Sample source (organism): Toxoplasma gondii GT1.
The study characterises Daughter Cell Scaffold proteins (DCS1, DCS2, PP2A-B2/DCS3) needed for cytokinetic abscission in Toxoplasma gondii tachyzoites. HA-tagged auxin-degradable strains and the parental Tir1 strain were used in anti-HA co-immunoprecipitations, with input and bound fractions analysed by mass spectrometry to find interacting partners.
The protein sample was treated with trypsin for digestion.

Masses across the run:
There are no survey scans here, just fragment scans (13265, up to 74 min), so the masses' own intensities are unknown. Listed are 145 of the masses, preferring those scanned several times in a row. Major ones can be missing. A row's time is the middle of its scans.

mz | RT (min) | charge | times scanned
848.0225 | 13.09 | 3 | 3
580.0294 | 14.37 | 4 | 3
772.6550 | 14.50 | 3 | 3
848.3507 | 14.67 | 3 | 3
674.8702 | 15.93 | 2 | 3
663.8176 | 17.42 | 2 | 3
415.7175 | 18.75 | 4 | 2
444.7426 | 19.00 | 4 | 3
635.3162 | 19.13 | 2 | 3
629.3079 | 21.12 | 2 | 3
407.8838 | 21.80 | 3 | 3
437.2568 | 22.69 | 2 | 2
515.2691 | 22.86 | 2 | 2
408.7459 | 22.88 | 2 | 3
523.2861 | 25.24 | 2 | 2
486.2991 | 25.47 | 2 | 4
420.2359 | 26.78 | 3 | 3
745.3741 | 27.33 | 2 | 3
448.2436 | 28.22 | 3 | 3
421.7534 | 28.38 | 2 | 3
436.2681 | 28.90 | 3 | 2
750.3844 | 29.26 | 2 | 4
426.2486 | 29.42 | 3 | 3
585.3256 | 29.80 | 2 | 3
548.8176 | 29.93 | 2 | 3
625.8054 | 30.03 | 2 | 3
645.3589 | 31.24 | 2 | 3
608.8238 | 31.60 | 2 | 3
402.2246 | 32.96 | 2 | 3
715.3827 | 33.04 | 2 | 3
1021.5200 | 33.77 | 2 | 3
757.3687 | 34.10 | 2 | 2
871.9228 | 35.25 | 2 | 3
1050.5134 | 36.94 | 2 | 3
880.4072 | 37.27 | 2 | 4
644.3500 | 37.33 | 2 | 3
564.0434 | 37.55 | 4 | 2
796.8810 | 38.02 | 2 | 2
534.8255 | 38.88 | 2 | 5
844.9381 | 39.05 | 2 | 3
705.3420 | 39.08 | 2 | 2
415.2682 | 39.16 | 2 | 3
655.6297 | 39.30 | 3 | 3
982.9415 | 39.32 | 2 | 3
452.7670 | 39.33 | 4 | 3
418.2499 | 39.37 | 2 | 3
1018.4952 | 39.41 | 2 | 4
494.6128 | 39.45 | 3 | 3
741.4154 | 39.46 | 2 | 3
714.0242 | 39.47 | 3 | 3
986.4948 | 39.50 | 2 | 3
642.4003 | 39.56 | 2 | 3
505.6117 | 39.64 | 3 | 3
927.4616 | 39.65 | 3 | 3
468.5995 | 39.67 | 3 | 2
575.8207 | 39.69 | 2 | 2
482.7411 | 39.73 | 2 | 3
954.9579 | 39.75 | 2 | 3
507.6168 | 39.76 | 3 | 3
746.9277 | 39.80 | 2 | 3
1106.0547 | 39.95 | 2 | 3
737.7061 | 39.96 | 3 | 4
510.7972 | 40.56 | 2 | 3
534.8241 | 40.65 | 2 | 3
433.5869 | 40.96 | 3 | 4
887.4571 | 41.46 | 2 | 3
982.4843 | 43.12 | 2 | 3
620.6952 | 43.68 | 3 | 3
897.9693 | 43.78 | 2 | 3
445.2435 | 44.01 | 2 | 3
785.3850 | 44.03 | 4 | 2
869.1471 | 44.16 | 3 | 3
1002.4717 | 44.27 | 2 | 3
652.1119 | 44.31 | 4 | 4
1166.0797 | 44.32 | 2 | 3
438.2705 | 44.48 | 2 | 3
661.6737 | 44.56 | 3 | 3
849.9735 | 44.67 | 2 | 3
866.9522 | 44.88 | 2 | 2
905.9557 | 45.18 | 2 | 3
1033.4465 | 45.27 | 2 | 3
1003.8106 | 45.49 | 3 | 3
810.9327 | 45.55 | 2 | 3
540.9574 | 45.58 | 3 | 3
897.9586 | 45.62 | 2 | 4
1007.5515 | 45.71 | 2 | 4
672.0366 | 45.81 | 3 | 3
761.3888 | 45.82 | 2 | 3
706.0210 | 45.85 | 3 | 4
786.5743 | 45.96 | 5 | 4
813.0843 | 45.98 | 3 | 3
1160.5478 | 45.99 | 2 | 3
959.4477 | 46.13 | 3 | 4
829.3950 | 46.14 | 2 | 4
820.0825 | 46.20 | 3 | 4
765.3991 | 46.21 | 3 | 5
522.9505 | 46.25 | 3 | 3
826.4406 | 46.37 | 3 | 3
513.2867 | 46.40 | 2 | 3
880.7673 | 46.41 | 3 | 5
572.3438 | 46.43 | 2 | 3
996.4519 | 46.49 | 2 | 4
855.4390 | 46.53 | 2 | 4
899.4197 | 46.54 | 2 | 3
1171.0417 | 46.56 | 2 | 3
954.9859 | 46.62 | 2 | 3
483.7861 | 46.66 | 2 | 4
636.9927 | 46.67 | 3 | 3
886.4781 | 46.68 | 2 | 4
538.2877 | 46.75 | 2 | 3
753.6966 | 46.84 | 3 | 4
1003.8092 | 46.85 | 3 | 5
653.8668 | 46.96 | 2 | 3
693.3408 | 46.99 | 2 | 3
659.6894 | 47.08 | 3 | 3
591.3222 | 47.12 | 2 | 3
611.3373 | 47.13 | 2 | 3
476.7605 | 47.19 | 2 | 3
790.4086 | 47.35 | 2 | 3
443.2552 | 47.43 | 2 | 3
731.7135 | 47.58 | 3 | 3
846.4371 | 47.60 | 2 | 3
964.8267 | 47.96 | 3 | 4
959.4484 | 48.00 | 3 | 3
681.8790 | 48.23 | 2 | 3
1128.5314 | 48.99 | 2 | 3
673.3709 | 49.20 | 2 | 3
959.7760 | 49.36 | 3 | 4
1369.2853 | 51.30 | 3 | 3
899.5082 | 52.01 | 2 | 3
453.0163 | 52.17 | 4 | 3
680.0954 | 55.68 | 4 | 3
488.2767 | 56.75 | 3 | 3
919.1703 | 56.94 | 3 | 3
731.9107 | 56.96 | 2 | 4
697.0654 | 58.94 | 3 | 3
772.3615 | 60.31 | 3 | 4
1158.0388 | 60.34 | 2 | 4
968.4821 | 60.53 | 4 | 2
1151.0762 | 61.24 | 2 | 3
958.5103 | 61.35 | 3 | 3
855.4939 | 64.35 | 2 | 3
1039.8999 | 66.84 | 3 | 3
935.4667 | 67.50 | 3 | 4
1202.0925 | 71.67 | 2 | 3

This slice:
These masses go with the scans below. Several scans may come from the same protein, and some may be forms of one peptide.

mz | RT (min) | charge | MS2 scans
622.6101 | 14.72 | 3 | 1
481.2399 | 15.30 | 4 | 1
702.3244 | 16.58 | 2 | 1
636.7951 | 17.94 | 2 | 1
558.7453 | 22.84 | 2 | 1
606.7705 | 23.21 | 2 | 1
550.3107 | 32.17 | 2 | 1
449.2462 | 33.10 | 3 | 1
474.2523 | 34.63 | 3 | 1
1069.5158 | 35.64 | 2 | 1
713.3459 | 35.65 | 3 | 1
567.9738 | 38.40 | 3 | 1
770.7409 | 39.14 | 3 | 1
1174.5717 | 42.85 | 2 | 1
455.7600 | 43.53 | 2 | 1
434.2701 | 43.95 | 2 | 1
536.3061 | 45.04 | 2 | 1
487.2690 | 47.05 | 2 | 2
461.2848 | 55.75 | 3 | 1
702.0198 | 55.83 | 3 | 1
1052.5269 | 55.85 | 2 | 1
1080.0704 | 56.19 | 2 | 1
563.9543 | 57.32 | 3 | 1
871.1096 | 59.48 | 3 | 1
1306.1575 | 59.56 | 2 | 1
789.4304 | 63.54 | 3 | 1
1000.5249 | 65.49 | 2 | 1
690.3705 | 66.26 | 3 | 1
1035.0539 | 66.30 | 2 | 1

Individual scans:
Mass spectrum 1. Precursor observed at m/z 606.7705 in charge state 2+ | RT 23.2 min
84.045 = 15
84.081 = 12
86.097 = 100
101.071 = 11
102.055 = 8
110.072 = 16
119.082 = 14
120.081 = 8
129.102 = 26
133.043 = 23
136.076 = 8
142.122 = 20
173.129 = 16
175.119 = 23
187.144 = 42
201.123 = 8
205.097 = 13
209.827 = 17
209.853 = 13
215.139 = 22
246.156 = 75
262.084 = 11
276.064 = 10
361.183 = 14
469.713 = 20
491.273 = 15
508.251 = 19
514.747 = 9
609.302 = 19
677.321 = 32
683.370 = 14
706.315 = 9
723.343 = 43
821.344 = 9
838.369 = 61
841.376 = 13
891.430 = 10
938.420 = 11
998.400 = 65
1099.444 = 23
Ranking:
  ITC(+57.02)DNTFDAR (prob. 0.99)
Fragment assignments: 175.12 y1, 246.16 y2, 361.18 y3, 508.25 y4, 609.30 y5, 723.34 y6, 838.37 y7, 998.40 y8, 1099.44 y9, 215.14 b2, 706.32 y6-NH3, 821.34 y7-NH3, 187.14 a2, 262.08 internal TC(+57.02), 276.06 internal C(+57.02)D, 86.10 immonium L/I, 120.08 immonium F, 133.04 immonium C(cam)

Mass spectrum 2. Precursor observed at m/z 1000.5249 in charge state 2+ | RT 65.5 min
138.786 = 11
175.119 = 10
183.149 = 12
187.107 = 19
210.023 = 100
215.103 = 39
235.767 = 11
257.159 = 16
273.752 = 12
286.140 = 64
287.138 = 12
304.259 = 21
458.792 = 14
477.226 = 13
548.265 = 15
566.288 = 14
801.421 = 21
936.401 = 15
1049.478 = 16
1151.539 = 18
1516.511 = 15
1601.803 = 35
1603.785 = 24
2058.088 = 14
Ranking:
  DVALPLLQTLC(+57.02)DLAADSGK (prob. 0.90)
Fragment assignments: 477.23 y5, 548.27 y6, 936.40 y9, 1049.48 y10, 1601.80 y15, 801.42 y15^2, 215.10 b2, 286.14 b3, 187.11 a2

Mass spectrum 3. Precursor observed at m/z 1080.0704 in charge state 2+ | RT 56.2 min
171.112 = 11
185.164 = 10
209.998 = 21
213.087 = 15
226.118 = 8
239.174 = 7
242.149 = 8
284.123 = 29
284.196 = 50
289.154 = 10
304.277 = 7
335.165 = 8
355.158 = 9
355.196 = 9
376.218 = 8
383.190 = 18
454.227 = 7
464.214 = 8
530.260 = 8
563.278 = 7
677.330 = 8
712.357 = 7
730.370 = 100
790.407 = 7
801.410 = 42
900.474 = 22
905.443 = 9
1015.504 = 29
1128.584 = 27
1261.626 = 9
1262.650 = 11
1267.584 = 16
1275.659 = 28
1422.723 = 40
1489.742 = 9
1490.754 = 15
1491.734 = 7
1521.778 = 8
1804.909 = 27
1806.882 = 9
Ranking:
  GLLAPDAVFFLDVAPQETQK (prob. 0.99)
Fragment assignments: 376.22 y3, 730.37 y6, 801.41 y7, 900.47 y8, 1015.50 y9, 1128.58 y10, 1275.66 y11, 1422.72 y12, 1521.78 y13, 1804.91 y16, 171.11 b2, 284.20 b3, 712.36 y6-H2O, 213.09 internal PD, 226.12 internal PQ, 284.12 internal APD, 355.16 internal PQE, 383.19 internal PDAV, 530.26 internal PDAVF, 677.33 internal PDAVFF

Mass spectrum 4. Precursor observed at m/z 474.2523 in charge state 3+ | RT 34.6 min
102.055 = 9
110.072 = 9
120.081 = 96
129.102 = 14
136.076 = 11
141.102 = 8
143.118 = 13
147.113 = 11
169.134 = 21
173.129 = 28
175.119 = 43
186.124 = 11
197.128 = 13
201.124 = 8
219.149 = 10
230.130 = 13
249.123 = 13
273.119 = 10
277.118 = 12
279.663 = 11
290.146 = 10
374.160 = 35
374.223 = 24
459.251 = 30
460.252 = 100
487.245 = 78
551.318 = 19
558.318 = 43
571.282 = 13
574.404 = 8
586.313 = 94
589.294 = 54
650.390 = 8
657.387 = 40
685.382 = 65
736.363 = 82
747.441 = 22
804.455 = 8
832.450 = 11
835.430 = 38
Ranking:
  RGC(+57.02)LVVFEGIDR (prob. 0.99)
Fragment assignments: 175.12 y1, 290.15 y2, 460.25 y4, 589.29 y5, 736.36 y6, 835.43 y7, 374.16 b3, 487.25 b4, 586.31 b5, 685.38 b6, 832.45 b7, 273.12 y2-NH3, 571.28 y5-H2O, 459.25 a4, 558.32 a5, 657.39 a6, 804.46 a7, 249.12 internal FE-CO, 277.12 internal FE, 102.06 immonium E, 120.08 immonium F

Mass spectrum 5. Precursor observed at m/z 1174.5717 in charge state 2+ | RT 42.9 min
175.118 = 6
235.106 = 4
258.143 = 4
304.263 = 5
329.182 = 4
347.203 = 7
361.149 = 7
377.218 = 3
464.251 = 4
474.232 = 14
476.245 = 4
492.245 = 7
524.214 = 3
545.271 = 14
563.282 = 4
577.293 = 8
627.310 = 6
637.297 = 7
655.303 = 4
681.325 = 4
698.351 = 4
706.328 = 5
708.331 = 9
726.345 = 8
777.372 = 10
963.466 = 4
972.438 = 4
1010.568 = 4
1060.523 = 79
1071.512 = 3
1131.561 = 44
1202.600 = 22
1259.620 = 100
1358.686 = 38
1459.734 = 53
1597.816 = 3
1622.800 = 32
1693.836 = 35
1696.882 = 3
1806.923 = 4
Ranking:
  YSFSGIAYTVGAAPSVAETEATR (prob. 0.99)
Fragment assignments: 175.12 y1, 347.20 y3, 476.25 y4, 577.29 y5, 706.33 y6, 777.37 y7, 963.47 y9, 1060.52 y10, 1131.56 y11, 1202.60 y12, 1259.62 y13, 1358.69 y14, 1459.73 y15, 1622.80 y16, 1693.84 y17, 1806.92 y18, 655.30 b6, 726.35 b7, 524.21 b5-H2O, 637.30 b6-H2O, 708.33 b7-H2O, 972.44 b9-H2O, 1071.51 b10-H2O, 627.31 a6, 698.35 a7, 235.11 internal SF, 258.14 internal SGI, 329.18 internal SGIA

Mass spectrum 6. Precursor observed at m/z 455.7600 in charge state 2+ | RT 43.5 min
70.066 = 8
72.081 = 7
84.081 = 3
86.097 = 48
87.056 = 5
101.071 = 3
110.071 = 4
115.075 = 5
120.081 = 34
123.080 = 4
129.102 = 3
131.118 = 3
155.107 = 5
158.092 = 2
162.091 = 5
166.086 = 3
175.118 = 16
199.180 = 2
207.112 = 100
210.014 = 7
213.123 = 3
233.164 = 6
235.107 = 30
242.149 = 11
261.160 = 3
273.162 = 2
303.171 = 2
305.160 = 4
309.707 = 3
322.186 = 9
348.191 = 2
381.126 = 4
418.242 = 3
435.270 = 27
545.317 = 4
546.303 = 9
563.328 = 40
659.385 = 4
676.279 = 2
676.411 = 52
Ranking:
  SFLQLFR (prob. 0.99)
Fragment assignments: 175.12 y1, 322.19 y2, 435.27 y3, 563.33 y4, 676.41 y5, 235.11 b2, 348.19 b3, 158.09 y1-NH3, 305.16 y2-NH3, 418.24 y3-NH3, 545.32 y4-H2O, 546.30 y4-NH3, 659.39 y5-NH3, 207.11 a2, 233.16 internal FL-CO, 242.15 internal LQ, 261.16 internal FL, 86.10 immonium L/I, 101.07 immonium Q, 120.08 immonium F

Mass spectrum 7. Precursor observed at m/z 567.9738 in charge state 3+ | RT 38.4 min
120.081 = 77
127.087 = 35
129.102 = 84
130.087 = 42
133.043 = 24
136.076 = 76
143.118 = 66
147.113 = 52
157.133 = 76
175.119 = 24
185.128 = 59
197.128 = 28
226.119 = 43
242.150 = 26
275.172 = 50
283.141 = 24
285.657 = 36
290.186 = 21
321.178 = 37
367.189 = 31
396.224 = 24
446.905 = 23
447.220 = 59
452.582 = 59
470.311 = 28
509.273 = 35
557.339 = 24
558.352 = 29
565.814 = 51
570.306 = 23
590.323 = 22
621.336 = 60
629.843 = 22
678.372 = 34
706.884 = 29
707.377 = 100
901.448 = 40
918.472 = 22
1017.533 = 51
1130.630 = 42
Ranking: no reliable match

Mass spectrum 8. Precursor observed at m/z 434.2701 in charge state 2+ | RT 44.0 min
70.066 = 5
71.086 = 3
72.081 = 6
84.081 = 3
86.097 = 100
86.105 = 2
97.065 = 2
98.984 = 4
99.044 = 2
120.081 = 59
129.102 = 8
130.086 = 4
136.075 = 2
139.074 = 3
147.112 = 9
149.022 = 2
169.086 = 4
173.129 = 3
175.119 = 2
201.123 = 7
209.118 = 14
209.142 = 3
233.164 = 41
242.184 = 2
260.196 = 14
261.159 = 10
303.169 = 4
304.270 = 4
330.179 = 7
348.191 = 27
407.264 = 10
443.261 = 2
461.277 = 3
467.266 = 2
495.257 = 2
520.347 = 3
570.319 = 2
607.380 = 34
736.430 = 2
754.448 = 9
Ranking:
  LFSLFLK (prob. 0.98)
Fragment assignments: 147.11 y1, 260.20 y2, 407.26 y3, 520.35 y4, 607.38 y5, 754.45 y6, 261.16 b2, 348.19 b3, 461.28 b4, 129.10 y1-H2O, 130.09 y1-NH3, 242.18 y2-H2O, 736.43 y6-H2O, 330.18 b3-H2O, 443.26 b4-H2O, 233.16 a2, 173.13 internal SL-CO, 201.12 internal SL, 495.26 internal FSLF, 84.08 immonium K-NH3, 86.10 immonium L/I, 120.08 immonium F

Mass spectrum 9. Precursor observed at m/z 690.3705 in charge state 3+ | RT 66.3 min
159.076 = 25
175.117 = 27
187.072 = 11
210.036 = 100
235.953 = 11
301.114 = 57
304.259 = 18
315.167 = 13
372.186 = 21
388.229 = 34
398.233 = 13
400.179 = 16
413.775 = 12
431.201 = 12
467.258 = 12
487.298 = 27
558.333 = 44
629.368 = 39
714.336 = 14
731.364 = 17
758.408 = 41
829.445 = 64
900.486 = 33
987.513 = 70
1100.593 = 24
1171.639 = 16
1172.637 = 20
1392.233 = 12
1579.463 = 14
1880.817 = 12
Ranking:
  DANVTAAALAALSAAEAAVAAAR (prob. 0.99)
Fragment assignments: 175.12 y1, 388.23 y4, 487.30 y5, 558.33 y6, 629.37 y7, 758.41 y8, 829.45 y9, 900.49 y10, 987.51 y11, 1100.59 y12, 1171.64 y13, 187.07 b2, 301.11 b3, 400.18 b4, 714.34 b8, 159.08 a2, 372.19 a4, 1172.64 y13 M+1

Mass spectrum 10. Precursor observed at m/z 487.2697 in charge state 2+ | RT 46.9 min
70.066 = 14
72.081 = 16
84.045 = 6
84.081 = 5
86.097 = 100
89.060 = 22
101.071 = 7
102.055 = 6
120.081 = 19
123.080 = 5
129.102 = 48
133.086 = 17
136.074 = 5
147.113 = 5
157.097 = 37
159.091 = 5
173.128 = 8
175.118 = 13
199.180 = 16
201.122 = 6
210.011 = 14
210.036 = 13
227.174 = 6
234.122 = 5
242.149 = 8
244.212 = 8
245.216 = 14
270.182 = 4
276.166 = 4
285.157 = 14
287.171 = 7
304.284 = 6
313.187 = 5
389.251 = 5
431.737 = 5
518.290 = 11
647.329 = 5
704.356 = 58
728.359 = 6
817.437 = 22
Ranking: none found

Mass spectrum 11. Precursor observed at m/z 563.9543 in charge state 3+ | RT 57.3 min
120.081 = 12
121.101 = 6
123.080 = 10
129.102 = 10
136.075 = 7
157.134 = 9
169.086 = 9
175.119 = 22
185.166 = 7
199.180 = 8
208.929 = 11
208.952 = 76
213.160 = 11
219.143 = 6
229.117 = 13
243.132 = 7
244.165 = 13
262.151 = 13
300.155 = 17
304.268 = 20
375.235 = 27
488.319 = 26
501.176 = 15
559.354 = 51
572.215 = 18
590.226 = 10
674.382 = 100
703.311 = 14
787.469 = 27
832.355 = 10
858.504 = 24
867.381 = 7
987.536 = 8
Ranking:
  EAC(+57.02)SAALEALDALLSR (prob. 0.99)
Fragment assignments: 175.12 y1, 262.15 y2, 375.24 y3, 488.32 y4, 559.35 y5, 674.38 y6, 787.47 y7, 858.50 y8, 987.54 y9, 590.23 b6, 703.31 b7, 832.36 b8, 501.18 b5-H2O, 572.22 b6-H2O, 229.12 internal LD, 243.13 internal LE, 300.16 internal ALD

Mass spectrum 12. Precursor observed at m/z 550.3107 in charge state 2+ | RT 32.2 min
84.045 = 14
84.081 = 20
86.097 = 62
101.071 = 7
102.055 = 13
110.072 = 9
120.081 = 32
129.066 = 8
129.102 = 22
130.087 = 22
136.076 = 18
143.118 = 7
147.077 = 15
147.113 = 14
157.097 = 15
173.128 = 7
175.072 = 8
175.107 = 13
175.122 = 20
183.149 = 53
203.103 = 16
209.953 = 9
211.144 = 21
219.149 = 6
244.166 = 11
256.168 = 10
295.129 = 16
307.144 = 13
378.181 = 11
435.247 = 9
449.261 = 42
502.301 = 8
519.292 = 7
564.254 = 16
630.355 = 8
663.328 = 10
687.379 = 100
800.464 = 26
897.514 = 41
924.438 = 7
Ranking:
  TTPIGQVLDR (prob. 0.99)
Fragment assignments: 175.12 y1, 502.30 y4, 630.36 y5, 687.38 y6, 800.46 y7, 897.51 y8, 449.26 y8^2, 203.10 b2, 175.11 a2, 183.15 internal PI-CO, 211.14 internal PI, 84.05 immonium Q-NH3, 86.10 immonium L/I, 101.07 immonium Q

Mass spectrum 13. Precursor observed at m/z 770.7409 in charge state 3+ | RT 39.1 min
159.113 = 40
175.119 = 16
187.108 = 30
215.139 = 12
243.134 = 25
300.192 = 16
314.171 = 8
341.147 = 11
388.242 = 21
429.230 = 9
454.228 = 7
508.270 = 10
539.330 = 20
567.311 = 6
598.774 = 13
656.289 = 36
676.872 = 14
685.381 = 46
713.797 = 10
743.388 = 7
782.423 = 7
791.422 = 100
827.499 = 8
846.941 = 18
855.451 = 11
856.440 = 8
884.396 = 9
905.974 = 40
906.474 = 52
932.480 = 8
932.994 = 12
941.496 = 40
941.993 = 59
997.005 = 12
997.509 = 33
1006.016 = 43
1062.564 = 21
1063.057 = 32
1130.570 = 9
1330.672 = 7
Ranking:
  SVIEATQPDQLLPLGSTGDGRR (prob. 0.90)
Fragment assignments: 175.12 y1, 388.24 y3, 508.27 y10^2, 685.38 y13^2, 791.42 y15^2, 855.45 y16^2, 905.97 y17^2, 941.50 y18^2, 1006.02 y19^2, 1062.56 y20^2, 187.11 b2, 300.19 b3, 243.13 y4-H2O^2, 676.87 y13-NH3^2, 782.42 y15-H2O^2, 846.94 y16-NH3^2, 932.48 y18-H2O^2, 997.01 y19-H2O^2, 159.11 a2, 314.17 internal IEA, 341.15 internal QPD, 454.23 internal PDQL, 567.31 internal PDQLL, 906.47 y17^2 M+1, 941.99 y18^2 M+1, 1063.06 y20^2 M+1

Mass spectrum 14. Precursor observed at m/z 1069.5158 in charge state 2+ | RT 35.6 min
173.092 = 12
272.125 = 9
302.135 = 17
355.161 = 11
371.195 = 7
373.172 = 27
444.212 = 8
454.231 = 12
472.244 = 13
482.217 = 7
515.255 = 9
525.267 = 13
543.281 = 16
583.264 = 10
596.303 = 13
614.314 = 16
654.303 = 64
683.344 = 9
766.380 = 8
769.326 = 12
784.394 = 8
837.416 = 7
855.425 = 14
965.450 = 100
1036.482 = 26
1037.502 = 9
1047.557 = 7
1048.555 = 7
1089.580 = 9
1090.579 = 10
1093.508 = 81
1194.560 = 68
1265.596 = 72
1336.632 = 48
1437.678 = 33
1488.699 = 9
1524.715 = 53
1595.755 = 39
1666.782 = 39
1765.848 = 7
Ranking:
  TAEAVAASTAATGAPVDATFC(+57.02)R (prob. 0.99)
Fragment assignments: 482.22 y3, 583.26 y4, 654.30 y5, 769.33 y6, 965.45 y8, 1036.48 y9, 1093.51 y10, 1194.56 y11, 1265.60 y12, 1336.63 y13, 1437.68 y14, 1524.72 y15, 1595.76 y16, 1666.78 y17, 1765.85 y18, 173.09 b2, 302.14 b3, 373.17 b4, 472.24 b5, 543.28 b6, 614.31 b7, 355.16 b4-H2O, 454.23 b5-H2O, 525.27 b6-H2O, 596.30 b7-H2O, 855.43 b10-H2O, 272.13 internal AEA, 371.20 internal AEAV

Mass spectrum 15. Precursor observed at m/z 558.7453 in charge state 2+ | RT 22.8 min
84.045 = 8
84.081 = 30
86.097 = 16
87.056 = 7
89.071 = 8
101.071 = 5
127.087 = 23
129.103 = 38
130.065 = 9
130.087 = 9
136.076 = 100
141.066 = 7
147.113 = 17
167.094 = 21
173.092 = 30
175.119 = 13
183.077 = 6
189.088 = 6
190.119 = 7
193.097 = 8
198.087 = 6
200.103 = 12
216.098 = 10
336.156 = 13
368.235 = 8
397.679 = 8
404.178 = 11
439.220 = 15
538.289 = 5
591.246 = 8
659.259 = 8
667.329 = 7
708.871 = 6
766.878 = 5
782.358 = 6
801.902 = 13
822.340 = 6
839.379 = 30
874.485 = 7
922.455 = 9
Ranking:
  GGYGDEVYEK (prob. 0.99)
Fragment assignments: 147.11 y1, 439.22 y3, 538.29 y4, 667.33 y5, 782.36 y6, 839.38 y7, 129.10 y1-H2O, 130.09 y1-NH3, 87.06 a2, 84.05 immonium E-H2O, 84.08 immonium K-NH3, 136.08 immonium Y

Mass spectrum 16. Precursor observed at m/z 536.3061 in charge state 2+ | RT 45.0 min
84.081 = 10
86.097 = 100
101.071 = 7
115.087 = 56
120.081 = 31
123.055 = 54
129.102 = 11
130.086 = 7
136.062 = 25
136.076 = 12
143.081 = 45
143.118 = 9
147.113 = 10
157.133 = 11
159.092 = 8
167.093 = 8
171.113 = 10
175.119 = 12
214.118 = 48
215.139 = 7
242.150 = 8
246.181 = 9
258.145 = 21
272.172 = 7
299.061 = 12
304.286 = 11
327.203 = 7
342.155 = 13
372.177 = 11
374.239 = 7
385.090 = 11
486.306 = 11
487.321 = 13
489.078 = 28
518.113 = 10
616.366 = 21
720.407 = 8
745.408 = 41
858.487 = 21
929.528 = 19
Ranking:
  AAALQAASRGR (prob. 0.55)
Fragment assignments: 175.12 y1, 745.41 y7, 858.49 y8, 929.53 y9, 143.08 b2, 214.12 b3, 327.20 b4, 115.09 a2, 242.15 internal LQ, 86.10 immonium L/I, 101.07 immonium Q

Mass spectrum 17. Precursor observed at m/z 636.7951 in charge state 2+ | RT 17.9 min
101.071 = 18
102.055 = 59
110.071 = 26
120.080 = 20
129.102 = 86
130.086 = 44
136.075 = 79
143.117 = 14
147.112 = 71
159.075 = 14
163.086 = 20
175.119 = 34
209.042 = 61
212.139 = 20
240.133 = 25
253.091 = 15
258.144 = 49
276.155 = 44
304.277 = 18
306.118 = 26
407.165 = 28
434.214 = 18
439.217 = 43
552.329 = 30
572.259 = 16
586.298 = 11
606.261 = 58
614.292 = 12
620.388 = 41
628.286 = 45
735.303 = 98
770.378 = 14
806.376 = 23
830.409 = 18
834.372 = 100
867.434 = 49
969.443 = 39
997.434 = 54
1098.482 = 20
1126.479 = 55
Ranking:
  RGGYGDEVYEK (prob. 0.99)
Fragment assignments: 147.11 y1, 276.16 y2, 439.22 y3, 434.21 b4, 606.26 b6, 735.30 b7, 834.37 b8, 997.43 b9, 1126.48 b10, 129.10 y1-H2O, 130.09 y1-NH3, 258.14 y2-H2O, 806.38 a8, 969.44 a9, 1098.48 a10, 628.29 precursor-NH3^2, 102.06 immonium E, 136.08 immonium Y

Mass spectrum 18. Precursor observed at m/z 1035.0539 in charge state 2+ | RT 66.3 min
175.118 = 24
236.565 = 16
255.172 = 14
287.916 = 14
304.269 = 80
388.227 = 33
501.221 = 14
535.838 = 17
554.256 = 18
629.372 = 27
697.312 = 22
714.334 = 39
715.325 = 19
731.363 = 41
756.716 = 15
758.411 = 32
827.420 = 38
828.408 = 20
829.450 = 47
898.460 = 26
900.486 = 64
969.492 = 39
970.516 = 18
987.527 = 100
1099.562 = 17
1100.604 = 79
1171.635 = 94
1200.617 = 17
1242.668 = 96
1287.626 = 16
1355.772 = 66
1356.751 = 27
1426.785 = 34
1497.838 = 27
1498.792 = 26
Same neutral mass as scan 9, at another charge and at about the same time. Recurring here: that scan's y4, y7, y8, y9, y10, y11, y12 and y13.
Ranking:
  DANVTAAALAALSAAEAAVAAAR (prob. 0.99)
Fragment assignments: 175.12 y1, 388.23 y4, 629.37 y7, 758.41 y8, 829.45 y9, 900.49 y10, 987.53 y11, 1100.60 y12, 1171.64 y13, 1242.67 y14, 1355.77 y15, 1426.79 y16, 1497.84 y17, 501.22 b5, 714.33 b8, 827.42 b9, 898.46 b10, 969.49 b11, 554.26 b6-H2O, 697.31 b8-NH3

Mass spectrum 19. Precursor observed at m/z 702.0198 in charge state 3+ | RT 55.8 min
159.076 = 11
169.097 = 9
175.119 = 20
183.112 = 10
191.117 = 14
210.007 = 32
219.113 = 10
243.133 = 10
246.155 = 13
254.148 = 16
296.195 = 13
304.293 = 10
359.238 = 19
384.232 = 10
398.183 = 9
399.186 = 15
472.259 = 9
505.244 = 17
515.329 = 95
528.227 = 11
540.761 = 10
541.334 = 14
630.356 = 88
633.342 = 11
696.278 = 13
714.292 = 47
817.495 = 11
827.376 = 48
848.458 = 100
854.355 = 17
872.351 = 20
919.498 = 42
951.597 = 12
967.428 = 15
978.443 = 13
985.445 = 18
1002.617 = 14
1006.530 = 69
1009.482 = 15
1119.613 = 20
Ranking:
  SAPATEEGEILSAFADGVLAR (prob. 0.99)
Fragment assignments: 175.12 y1, 246.16 y2, 359.24 y3, 515.33 y5, 630.36 y6, 848.46 y8, 919.50 y9, 1006.53 y10, 1119.61 y11, 159.08 b2, 985.45 b10, 854.36 b9-H2O, 967.43 b10-H2O, 169.10 internal AP, 191.12 internal AF-CO, 219.11 internal AF, 243.13 internal EI, 399.19 internal PATE, 528.23 internal PATEE

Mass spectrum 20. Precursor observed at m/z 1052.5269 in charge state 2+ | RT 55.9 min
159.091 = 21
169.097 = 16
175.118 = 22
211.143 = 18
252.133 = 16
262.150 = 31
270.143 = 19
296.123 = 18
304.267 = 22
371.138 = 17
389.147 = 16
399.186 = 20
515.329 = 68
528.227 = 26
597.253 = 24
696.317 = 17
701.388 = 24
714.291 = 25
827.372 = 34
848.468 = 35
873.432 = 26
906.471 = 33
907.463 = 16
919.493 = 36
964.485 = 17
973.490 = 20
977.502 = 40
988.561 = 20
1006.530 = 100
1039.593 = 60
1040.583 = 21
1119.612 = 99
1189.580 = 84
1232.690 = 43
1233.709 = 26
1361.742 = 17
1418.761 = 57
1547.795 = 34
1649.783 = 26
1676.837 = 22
Same neutral mass as scan 19, at another charge and at about the same time. Shared peaks include scan 19's y1, y5, y8, y9, y10 and y11.
Ranking:
  SAPATEEGEILSAFADGVLAR (prob. 0.99)
Fragment assignments: 175.12 y1, 515.33 y5, 701.39 y7, 848.47 y8, 919.49 y9, 1006.53 y10, 1119.61 y11, 1232.69 y12, 1361.74 y13, 1418.76 y14, 1547.80 y15, 1676.84 y16, 973.49 y19^2, 964.49 y19-H2O^2, 169.10 internal AP, 252.13 internal PAT-H2O, 270.14 internal PAT, 399.19 internal PATE, 528.23 internal PATEE

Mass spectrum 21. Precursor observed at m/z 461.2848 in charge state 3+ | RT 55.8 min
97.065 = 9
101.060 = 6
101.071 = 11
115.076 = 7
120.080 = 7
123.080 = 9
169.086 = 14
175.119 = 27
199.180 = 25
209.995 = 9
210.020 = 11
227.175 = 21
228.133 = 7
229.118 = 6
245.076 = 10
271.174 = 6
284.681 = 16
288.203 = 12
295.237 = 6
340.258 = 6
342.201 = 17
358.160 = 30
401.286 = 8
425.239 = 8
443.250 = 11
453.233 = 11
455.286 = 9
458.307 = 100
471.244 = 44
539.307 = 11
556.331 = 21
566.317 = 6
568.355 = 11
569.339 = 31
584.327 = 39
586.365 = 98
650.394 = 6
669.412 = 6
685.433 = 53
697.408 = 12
Ranking:
  LLEDLIVQGLLR (prob. 0.99)
Fragment assignments: 175.12 y1, 288.20 y2, 401.29 y3, 458.31 y4, 586.37 y5, 685.43 y6, 227.18 b2, 471.24 b4, 584.33 b5, 697.41 b6, 271.17 y2-NH3, 569.34 y5-NH3, 453.23 b4-H2O, 566.32 b5-H2O, 199.18 a2, 443.25 a4, 556.33 a5, 669.41 a6, 228.13 internal VQ, 229.12 internal DL, 245.08 internal ED, 342.20 internal DLI, 358.16 internal LED, 101.07 immonium Q

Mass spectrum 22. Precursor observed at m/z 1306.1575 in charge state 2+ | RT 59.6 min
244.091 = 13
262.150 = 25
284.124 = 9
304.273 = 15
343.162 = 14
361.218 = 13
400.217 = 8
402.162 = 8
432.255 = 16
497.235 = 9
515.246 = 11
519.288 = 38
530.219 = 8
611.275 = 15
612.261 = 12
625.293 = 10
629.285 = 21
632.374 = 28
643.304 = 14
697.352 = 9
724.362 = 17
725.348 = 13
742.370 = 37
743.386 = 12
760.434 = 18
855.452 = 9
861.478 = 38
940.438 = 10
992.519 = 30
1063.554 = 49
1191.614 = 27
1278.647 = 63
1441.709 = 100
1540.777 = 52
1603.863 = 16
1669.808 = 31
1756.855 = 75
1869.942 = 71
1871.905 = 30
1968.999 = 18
Ranking:
  ISAQDQVLSEVYSQAMTQLSAVSR (prob. 0.99)
Fragment assignments: 262.15 y2, 361.22 y3, 432.26 y4, 519.29 y5, 632.37 y6, 760.43 y7, 861.48 y8, 992.52 y9, 1063.55 y10, 1191.61 y11, 1278.65 y12, 1441.71 y13, 1540.78 y14, 1669.81 y15, 1756.86 y16, 1869.94 y17, 1969.00 y18, 400.22 b4, 515.25 b5, 643.30 b6, 742.37 b7, 855.45 b8, 497.24 b5-H2O, 625.29 b6-H2O, 724.36 b7-H2O, 725.35 b7-NH3, 244.09 internal QD, 343.16 internal DQV, 402.16 internal SAQD

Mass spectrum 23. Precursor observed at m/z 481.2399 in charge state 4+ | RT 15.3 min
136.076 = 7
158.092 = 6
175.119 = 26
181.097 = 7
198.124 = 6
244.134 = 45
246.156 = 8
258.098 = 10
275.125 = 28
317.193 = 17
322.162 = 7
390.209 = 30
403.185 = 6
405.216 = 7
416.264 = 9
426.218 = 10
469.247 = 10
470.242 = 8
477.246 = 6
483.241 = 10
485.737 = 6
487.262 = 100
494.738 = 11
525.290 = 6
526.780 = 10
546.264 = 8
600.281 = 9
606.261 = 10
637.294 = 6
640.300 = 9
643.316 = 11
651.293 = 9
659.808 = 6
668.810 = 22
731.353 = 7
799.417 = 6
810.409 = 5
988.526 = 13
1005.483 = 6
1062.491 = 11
Ranking:
  HHGALGSAPHAGADGVPSQR (prob. 0.90)
Fragment assignments: 175.12 y1, 390.21 y3, 487.26 y4, 244.13 y4^2, 275.13 b2, 403.19 b4, 731.35 b8, 483.24 b10^2, 640.30 b14^2, 668.81 b15^2, 158.09 y1-NH3, 469.25 y4-H2O, 659.81 b15-H2O^2

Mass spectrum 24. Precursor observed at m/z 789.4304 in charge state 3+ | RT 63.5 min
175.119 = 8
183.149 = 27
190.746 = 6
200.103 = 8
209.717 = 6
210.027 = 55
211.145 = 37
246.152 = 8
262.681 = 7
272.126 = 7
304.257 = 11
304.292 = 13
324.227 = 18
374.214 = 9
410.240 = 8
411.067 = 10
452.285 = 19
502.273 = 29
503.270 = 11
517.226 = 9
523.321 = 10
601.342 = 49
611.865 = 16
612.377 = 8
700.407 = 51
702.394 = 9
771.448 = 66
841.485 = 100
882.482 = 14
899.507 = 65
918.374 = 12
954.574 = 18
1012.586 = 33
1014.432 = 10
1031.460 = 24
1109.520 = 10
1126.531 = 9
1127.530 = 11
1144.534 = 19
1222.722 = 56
Ranking:
  SGGNN(+0.98)GTTEVLLPLIQAVVQQAR (prob. 0.80)
  SGGN(+0.98)NGTTEVLLPLIQAVVQQAR (prob. 0.15)
Fragment assignments, taking the likeliest candidate: 175.12 y1, 246.15 y2, 374.21 y3, 502.27 y4, 601.34 y5, 700.41 y6, 771.45 y7, 899.51 y8, 1012.59 y9, 1222.72 y11, 611.87 y11^2, 918.37 b10, 1031.46 b11, 1144.53 b12, 882.48 y8-NH3, 1014.43 b11-NH3, 1126.53 b12-H2O, 1127.53 b12-NH3, 183.15 internal LP-CO, 200.10 internal QA, 211.15 internal LP, 324.23 internal LLP, 452.29 internal PLIQ, 523.32 internal PLIQA

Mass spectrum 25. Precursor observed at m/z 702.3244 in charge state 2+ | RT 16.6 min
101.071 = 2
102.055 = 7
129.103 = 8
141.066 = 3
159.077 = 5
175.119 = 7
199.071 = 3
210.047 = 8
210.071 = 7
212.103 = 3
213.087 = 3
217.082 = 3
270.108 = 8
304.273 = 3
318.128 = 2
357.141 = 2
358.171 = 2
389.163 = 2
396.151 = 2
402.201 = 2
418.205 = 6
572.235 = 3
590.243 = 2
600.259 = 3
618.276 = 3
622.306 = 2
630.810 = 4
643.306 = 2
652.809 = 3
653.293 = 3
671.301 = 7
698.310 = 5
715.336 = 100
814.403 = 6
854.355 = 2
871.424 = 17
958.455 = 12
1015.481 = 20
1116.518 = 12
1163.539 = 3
Ranking:
  ASETGSGVPAENER (prob. 0.99)
Fragment assignments: 175.12 y1, 418.21 y3, 618.28 y5, 715.34 y6, 814.40 y7, 871.42 y8, 958.46 y9, 1015.48 y10, 1116.52 y11, 159.08 b2, 389.16 b4, 590.24 b7, 698.31 y6-NH3, 141.07 b2-H2O, 270.11 b3-H2O, 572.24 b7-H2O, 671.30 b8-H2O, 199.07 internal SE-H2O, 217.08 internal SE, 318.13 internal SET, 102.06 immonium E

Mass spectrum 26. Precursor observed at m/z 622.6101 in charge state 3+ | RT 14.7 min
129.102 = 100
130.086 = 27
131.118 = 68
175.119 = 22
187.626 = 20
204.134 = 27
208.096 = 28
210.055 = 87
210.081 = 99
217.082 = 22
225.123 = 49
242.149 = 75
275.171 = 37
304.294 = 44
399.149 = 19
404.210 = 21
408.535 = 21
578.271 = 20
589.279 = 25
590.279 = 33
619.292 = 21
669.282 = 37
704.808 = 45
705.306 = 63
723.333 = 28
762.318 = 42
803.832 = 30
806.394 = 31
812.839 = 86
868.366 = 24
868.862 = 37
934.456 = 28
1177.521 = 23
Ranking:
  LQTDAC(+57.02)DQESKGEEAGK (prob. 0.99)
Fragment assignments: 204.13 y2, 275.17 y3, 404.21 y4, 590.28 y6, 934.46 y9, 1177.52 y11, 589.28 y11^2, 669.28 y12^2, 704.81 y13^2, 762.32 y14^2, 812.84 y15^2, 242.15 b2, 129.10 y1-H2O, 130.09 y1-NH3, 803.83 y15-H2O^2, 868.37 y16-NH3^2, 225.12 b2-NH3, 217.08 internal TD, 705.31 y13^2 M+1, 868.86 y16-NH3^2 M+1

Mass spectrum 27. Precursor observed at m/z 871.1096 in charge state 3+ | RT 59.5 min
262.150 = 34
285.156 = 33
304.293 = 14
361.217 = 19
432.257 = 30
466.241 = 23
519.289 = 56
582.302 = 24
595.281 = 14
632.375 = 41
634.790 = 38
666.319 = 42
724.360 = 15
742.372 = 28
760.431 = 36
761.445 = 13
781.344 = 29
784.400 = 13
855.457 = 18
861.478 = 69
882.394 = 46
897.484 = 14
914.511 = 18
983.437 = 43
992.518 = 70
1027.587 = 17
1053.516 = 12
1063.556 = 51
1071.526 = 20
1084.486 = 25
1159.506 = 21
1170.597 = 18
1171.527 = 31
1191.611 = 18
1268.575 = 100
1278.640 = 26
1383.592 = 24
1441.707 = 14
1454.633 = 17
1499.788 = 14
Same neutral mass as scan 22, in a different charge state and at about the same time. Recurring here: that scan's y6, y7, y8, y9, y10, y11, y12 and y13.
Ranking:
  ISAQDQVLSEVYSQAMTQLSAVSR (prob. 0.99)
Fragment assignments: 262.15 y2, 361.22 y3, 432.26 y4, 519.29 y5, 632.38 y6, 760.43 y7, 861.48 y8, 992.52 y9, 1063.56 y10, 1191.61 y11, 1278.64 y12, 1441.71 y13, 742.37 b7, 855.46 b8, 1071.53 b10, 1170.60 b11, 724.36 b7-H2O, 1053.52 b10-H2O

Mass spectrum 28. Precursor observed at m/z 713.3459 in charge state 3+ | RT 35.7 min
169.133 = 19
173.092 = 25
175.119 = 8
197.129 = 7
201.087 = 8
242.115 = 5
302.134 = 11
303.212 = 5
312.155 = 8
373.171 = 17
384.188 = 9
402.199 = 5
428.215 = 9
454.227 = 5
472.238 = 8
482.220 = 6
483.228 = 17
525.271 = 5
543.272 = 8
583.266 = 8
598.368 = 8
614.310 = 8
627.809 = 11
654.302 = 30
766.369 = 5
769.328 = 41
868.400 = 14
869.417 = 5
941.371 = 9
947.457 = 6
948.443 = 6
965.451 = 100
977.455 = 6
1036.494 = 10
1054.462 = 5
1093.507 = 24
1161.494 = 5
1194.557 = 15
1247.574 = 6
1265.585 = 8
Same neutral mass as scan 14, at another charge and at about the same time. The peaks in common include that scan's y4, y5, y6, y8, y9, y10, y11 and y12.
Ranking:
  TAEAVAASTAATGAPVDATFC(+57.02)R (prob. 0.99)
Fragment assignments: 175.12 y1, 482.22 y3, 583.27 y4, 654.30 y5, 769.33 y6, 868.40 y7, 965.45 y8, 483.23 y8^2, 1036.49 y9, 1093.51 y10, 1194.56 y11, 1265.59 y12, 173.09 b2, 302.13 b3, 373.17 b4, 472.24 b5, 543.27 b6, 614.31 b7, 1247.57 y12-H2O, 454.23 b5-H2O, 525.27 b6-H2O, 169.13 internal PV-CO, 197.13 internal PV, 201.09 internal AE, 312.16 internal PVD

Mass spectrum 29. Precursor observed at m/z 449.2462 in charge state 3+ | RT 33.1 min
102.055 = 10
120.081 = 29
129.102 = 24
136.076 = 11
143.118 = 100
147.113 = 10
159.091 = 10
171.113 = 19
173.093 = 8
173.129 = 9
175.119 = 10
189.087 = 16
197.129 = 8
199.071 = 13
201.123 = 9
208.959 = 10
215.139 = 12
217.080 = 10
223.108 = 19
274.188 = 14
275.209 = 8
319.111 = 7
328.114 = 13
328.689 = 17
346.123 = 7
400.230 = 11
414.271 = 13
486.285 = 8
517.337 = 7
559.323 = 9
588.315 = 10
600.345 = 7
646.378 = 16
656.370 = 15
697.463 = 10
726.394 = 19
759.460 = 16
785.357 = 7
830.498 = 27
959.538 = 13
Ranking:
  GLDTEALEELKK (prob. 0.99)
Fragment assignments: 147.11 y1, 275.21 y2, 517.34 y4, 646.38 y5, 759.46 y6, 830.50 y7, 959.54 y8, 588.32 y10^2, 171.11 b2, 129.10 y1-H2O, 143.12 a2, 328.11 internal DTE-H2O, 346.12 internal DTE, 102.06 immonium E

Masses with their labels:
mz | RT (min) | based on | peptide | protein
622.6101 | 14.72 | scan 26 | LQTDAC(+57.02)DQESKGEEAGK | Sec7 domain-containing protein (S7UXX0)
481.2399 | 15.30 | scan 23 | HHGALGSAPHAGADGVPSQR | Uncharacterized protein (S7V0J5)
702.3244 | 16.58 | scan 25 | ASETGSGVPAENER | Sec7 domain-containing protein (S7UXX0)
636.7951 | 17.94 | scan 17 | RGGYGDEVYEK | dTMP kinase (A0A125YT90)
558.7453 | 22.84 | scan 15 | GGYGDEVYEK | dTMP kinase (A0A125YT90)
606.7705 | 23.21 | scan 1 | ITC(+57.02)DNTFDAR | Putative vacuolar atp synthase subunit e (S7UI40)
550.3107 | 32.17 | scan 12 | TTPIGQVLDR | dTMP kinase (A0A125YT90)
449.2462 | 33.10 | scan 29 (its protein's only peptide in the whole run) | GLDTEALEELKK | RWD domain-containing protein (S7UJH2) (rests on one peptide)
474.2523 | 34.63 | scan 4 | RGC(+57.02)LVVFEGIDR | dTMP kinase (A0A125YT90)
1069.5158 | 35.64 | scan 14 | TAEAVAASTAATGAPVDATFC(+57.02)R | dTMP kinase (A0A125YT90)
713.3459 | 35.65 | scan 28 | TAEAVAASTAATGAPVDATFC(+57.02)R | dTMP kinase (A0A125YT90)
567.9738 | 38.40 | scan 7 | not assigned | -
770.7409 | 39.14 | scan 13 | SVIEATQPDQLLPLGSTGDGRR | dTMP kinase (A0A125YT90)
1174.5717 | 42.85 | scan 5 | YSFSGIAYTVGAAPSVAETEATR | dTMP kinase (A0A125YT90)
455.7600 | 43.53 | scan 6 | SFLQLFR | Sec7 domain-containing protein (S7UXX0)
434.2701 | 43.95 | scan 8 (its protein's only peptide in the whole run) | LFSLFLK | ribonuclease H (S7UH82) (rests on one peptide)
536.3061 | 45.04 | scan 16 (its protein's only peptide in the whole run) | AAALQAASRGR (uncertain) | HECT-domain (Ubiquitin-transferase) domain-containing protein (S7UUN0), if the peptide is right (rests on one peptide)
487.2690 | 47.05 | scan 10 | not assigned | -
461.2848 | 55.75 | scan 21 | LLEDLIVQGLLR | Putative vacuolar atp synthase subunit e (S7UI40)
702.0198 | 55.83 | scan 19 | SAPATEEGEILSAFADGVLAR | Uncharacterized protein (S7V0J5)
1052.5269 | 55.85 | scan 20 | SAPATEEGEILSAFADGVLAR | Uncharacterized protein (S7V0J5)
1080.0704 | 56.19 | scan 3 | GLLAPDAVFFLDVAPQETQK | dTMP kinase (A0A125YT90)
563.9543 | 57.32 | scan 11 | EAC(+57.02)SAALEALDALLSR | Sec7 domain-containing protein (S7UXX0)
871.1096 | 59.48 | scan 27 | ISAQDQVLSEVYSQAMTQLSAVSR | Putative vacuolar atp synthase subunit e (S7UI40)
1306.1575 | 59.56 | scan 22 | ISAQDQVLSEVYSQAMTQLSAVSR | Putative vacuolar atp synthase subunit e (S7UI40)
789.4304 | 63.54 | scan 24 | SGGNN(+0.98)GTTEVLLPLIQAVVQQAR (site uncertain) | Uncharacterized protein (S7V0J5)
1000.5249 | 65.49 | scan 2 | DVALPLLQTLC(+57.02)DLAADSGK | Sec7 domain-containing protein (S7UXX0)
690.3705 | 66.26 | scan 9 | DANVTAAALAALSAAEAAVAAAR | Uncharacterized protein (S7V0J5)
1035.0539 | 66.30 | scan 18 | DANVTAAALAALSAAEAAVAAAR | Uncharacterized protein (S7V0J5)

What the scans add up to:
- Scans 1, 21, 22 and 27: 3 peptides of Putative vacuolar atp synthase subunit e (TGGT1_305290, S7UI40). These scans cover residues 193-216, 224-235 and 315-324 of its 345 residues.
- Scans 2, 6, 11, 25 and 26: 5 peptides of Sec7 domain-containing protein (TGGT1_228660, S7UXX0). These scans cover residues 93-108, 938-956, 1228-1234, 2442-2458 and 2816-2829 of its 3547 residues.
- Scans 3, 4, 5, 12, 13, 14, 15, 17 and 28: 8 peptides of dTMP kinase (TGGT1_306970, A0A125YT90). These scans cover residues 8-19, 49-58, 110-132, 146-167, 172-202 and 245-266 of its 273 residues.
- Scans 9, 18, 19, 20, 23 and 24: 4 peptides of Uncharacterized protein (TGGT1_250700, S7V0J5). These scans cover residues 363-385, 746-765, 1031-1051 and 1452-1474 of its 1509 residues.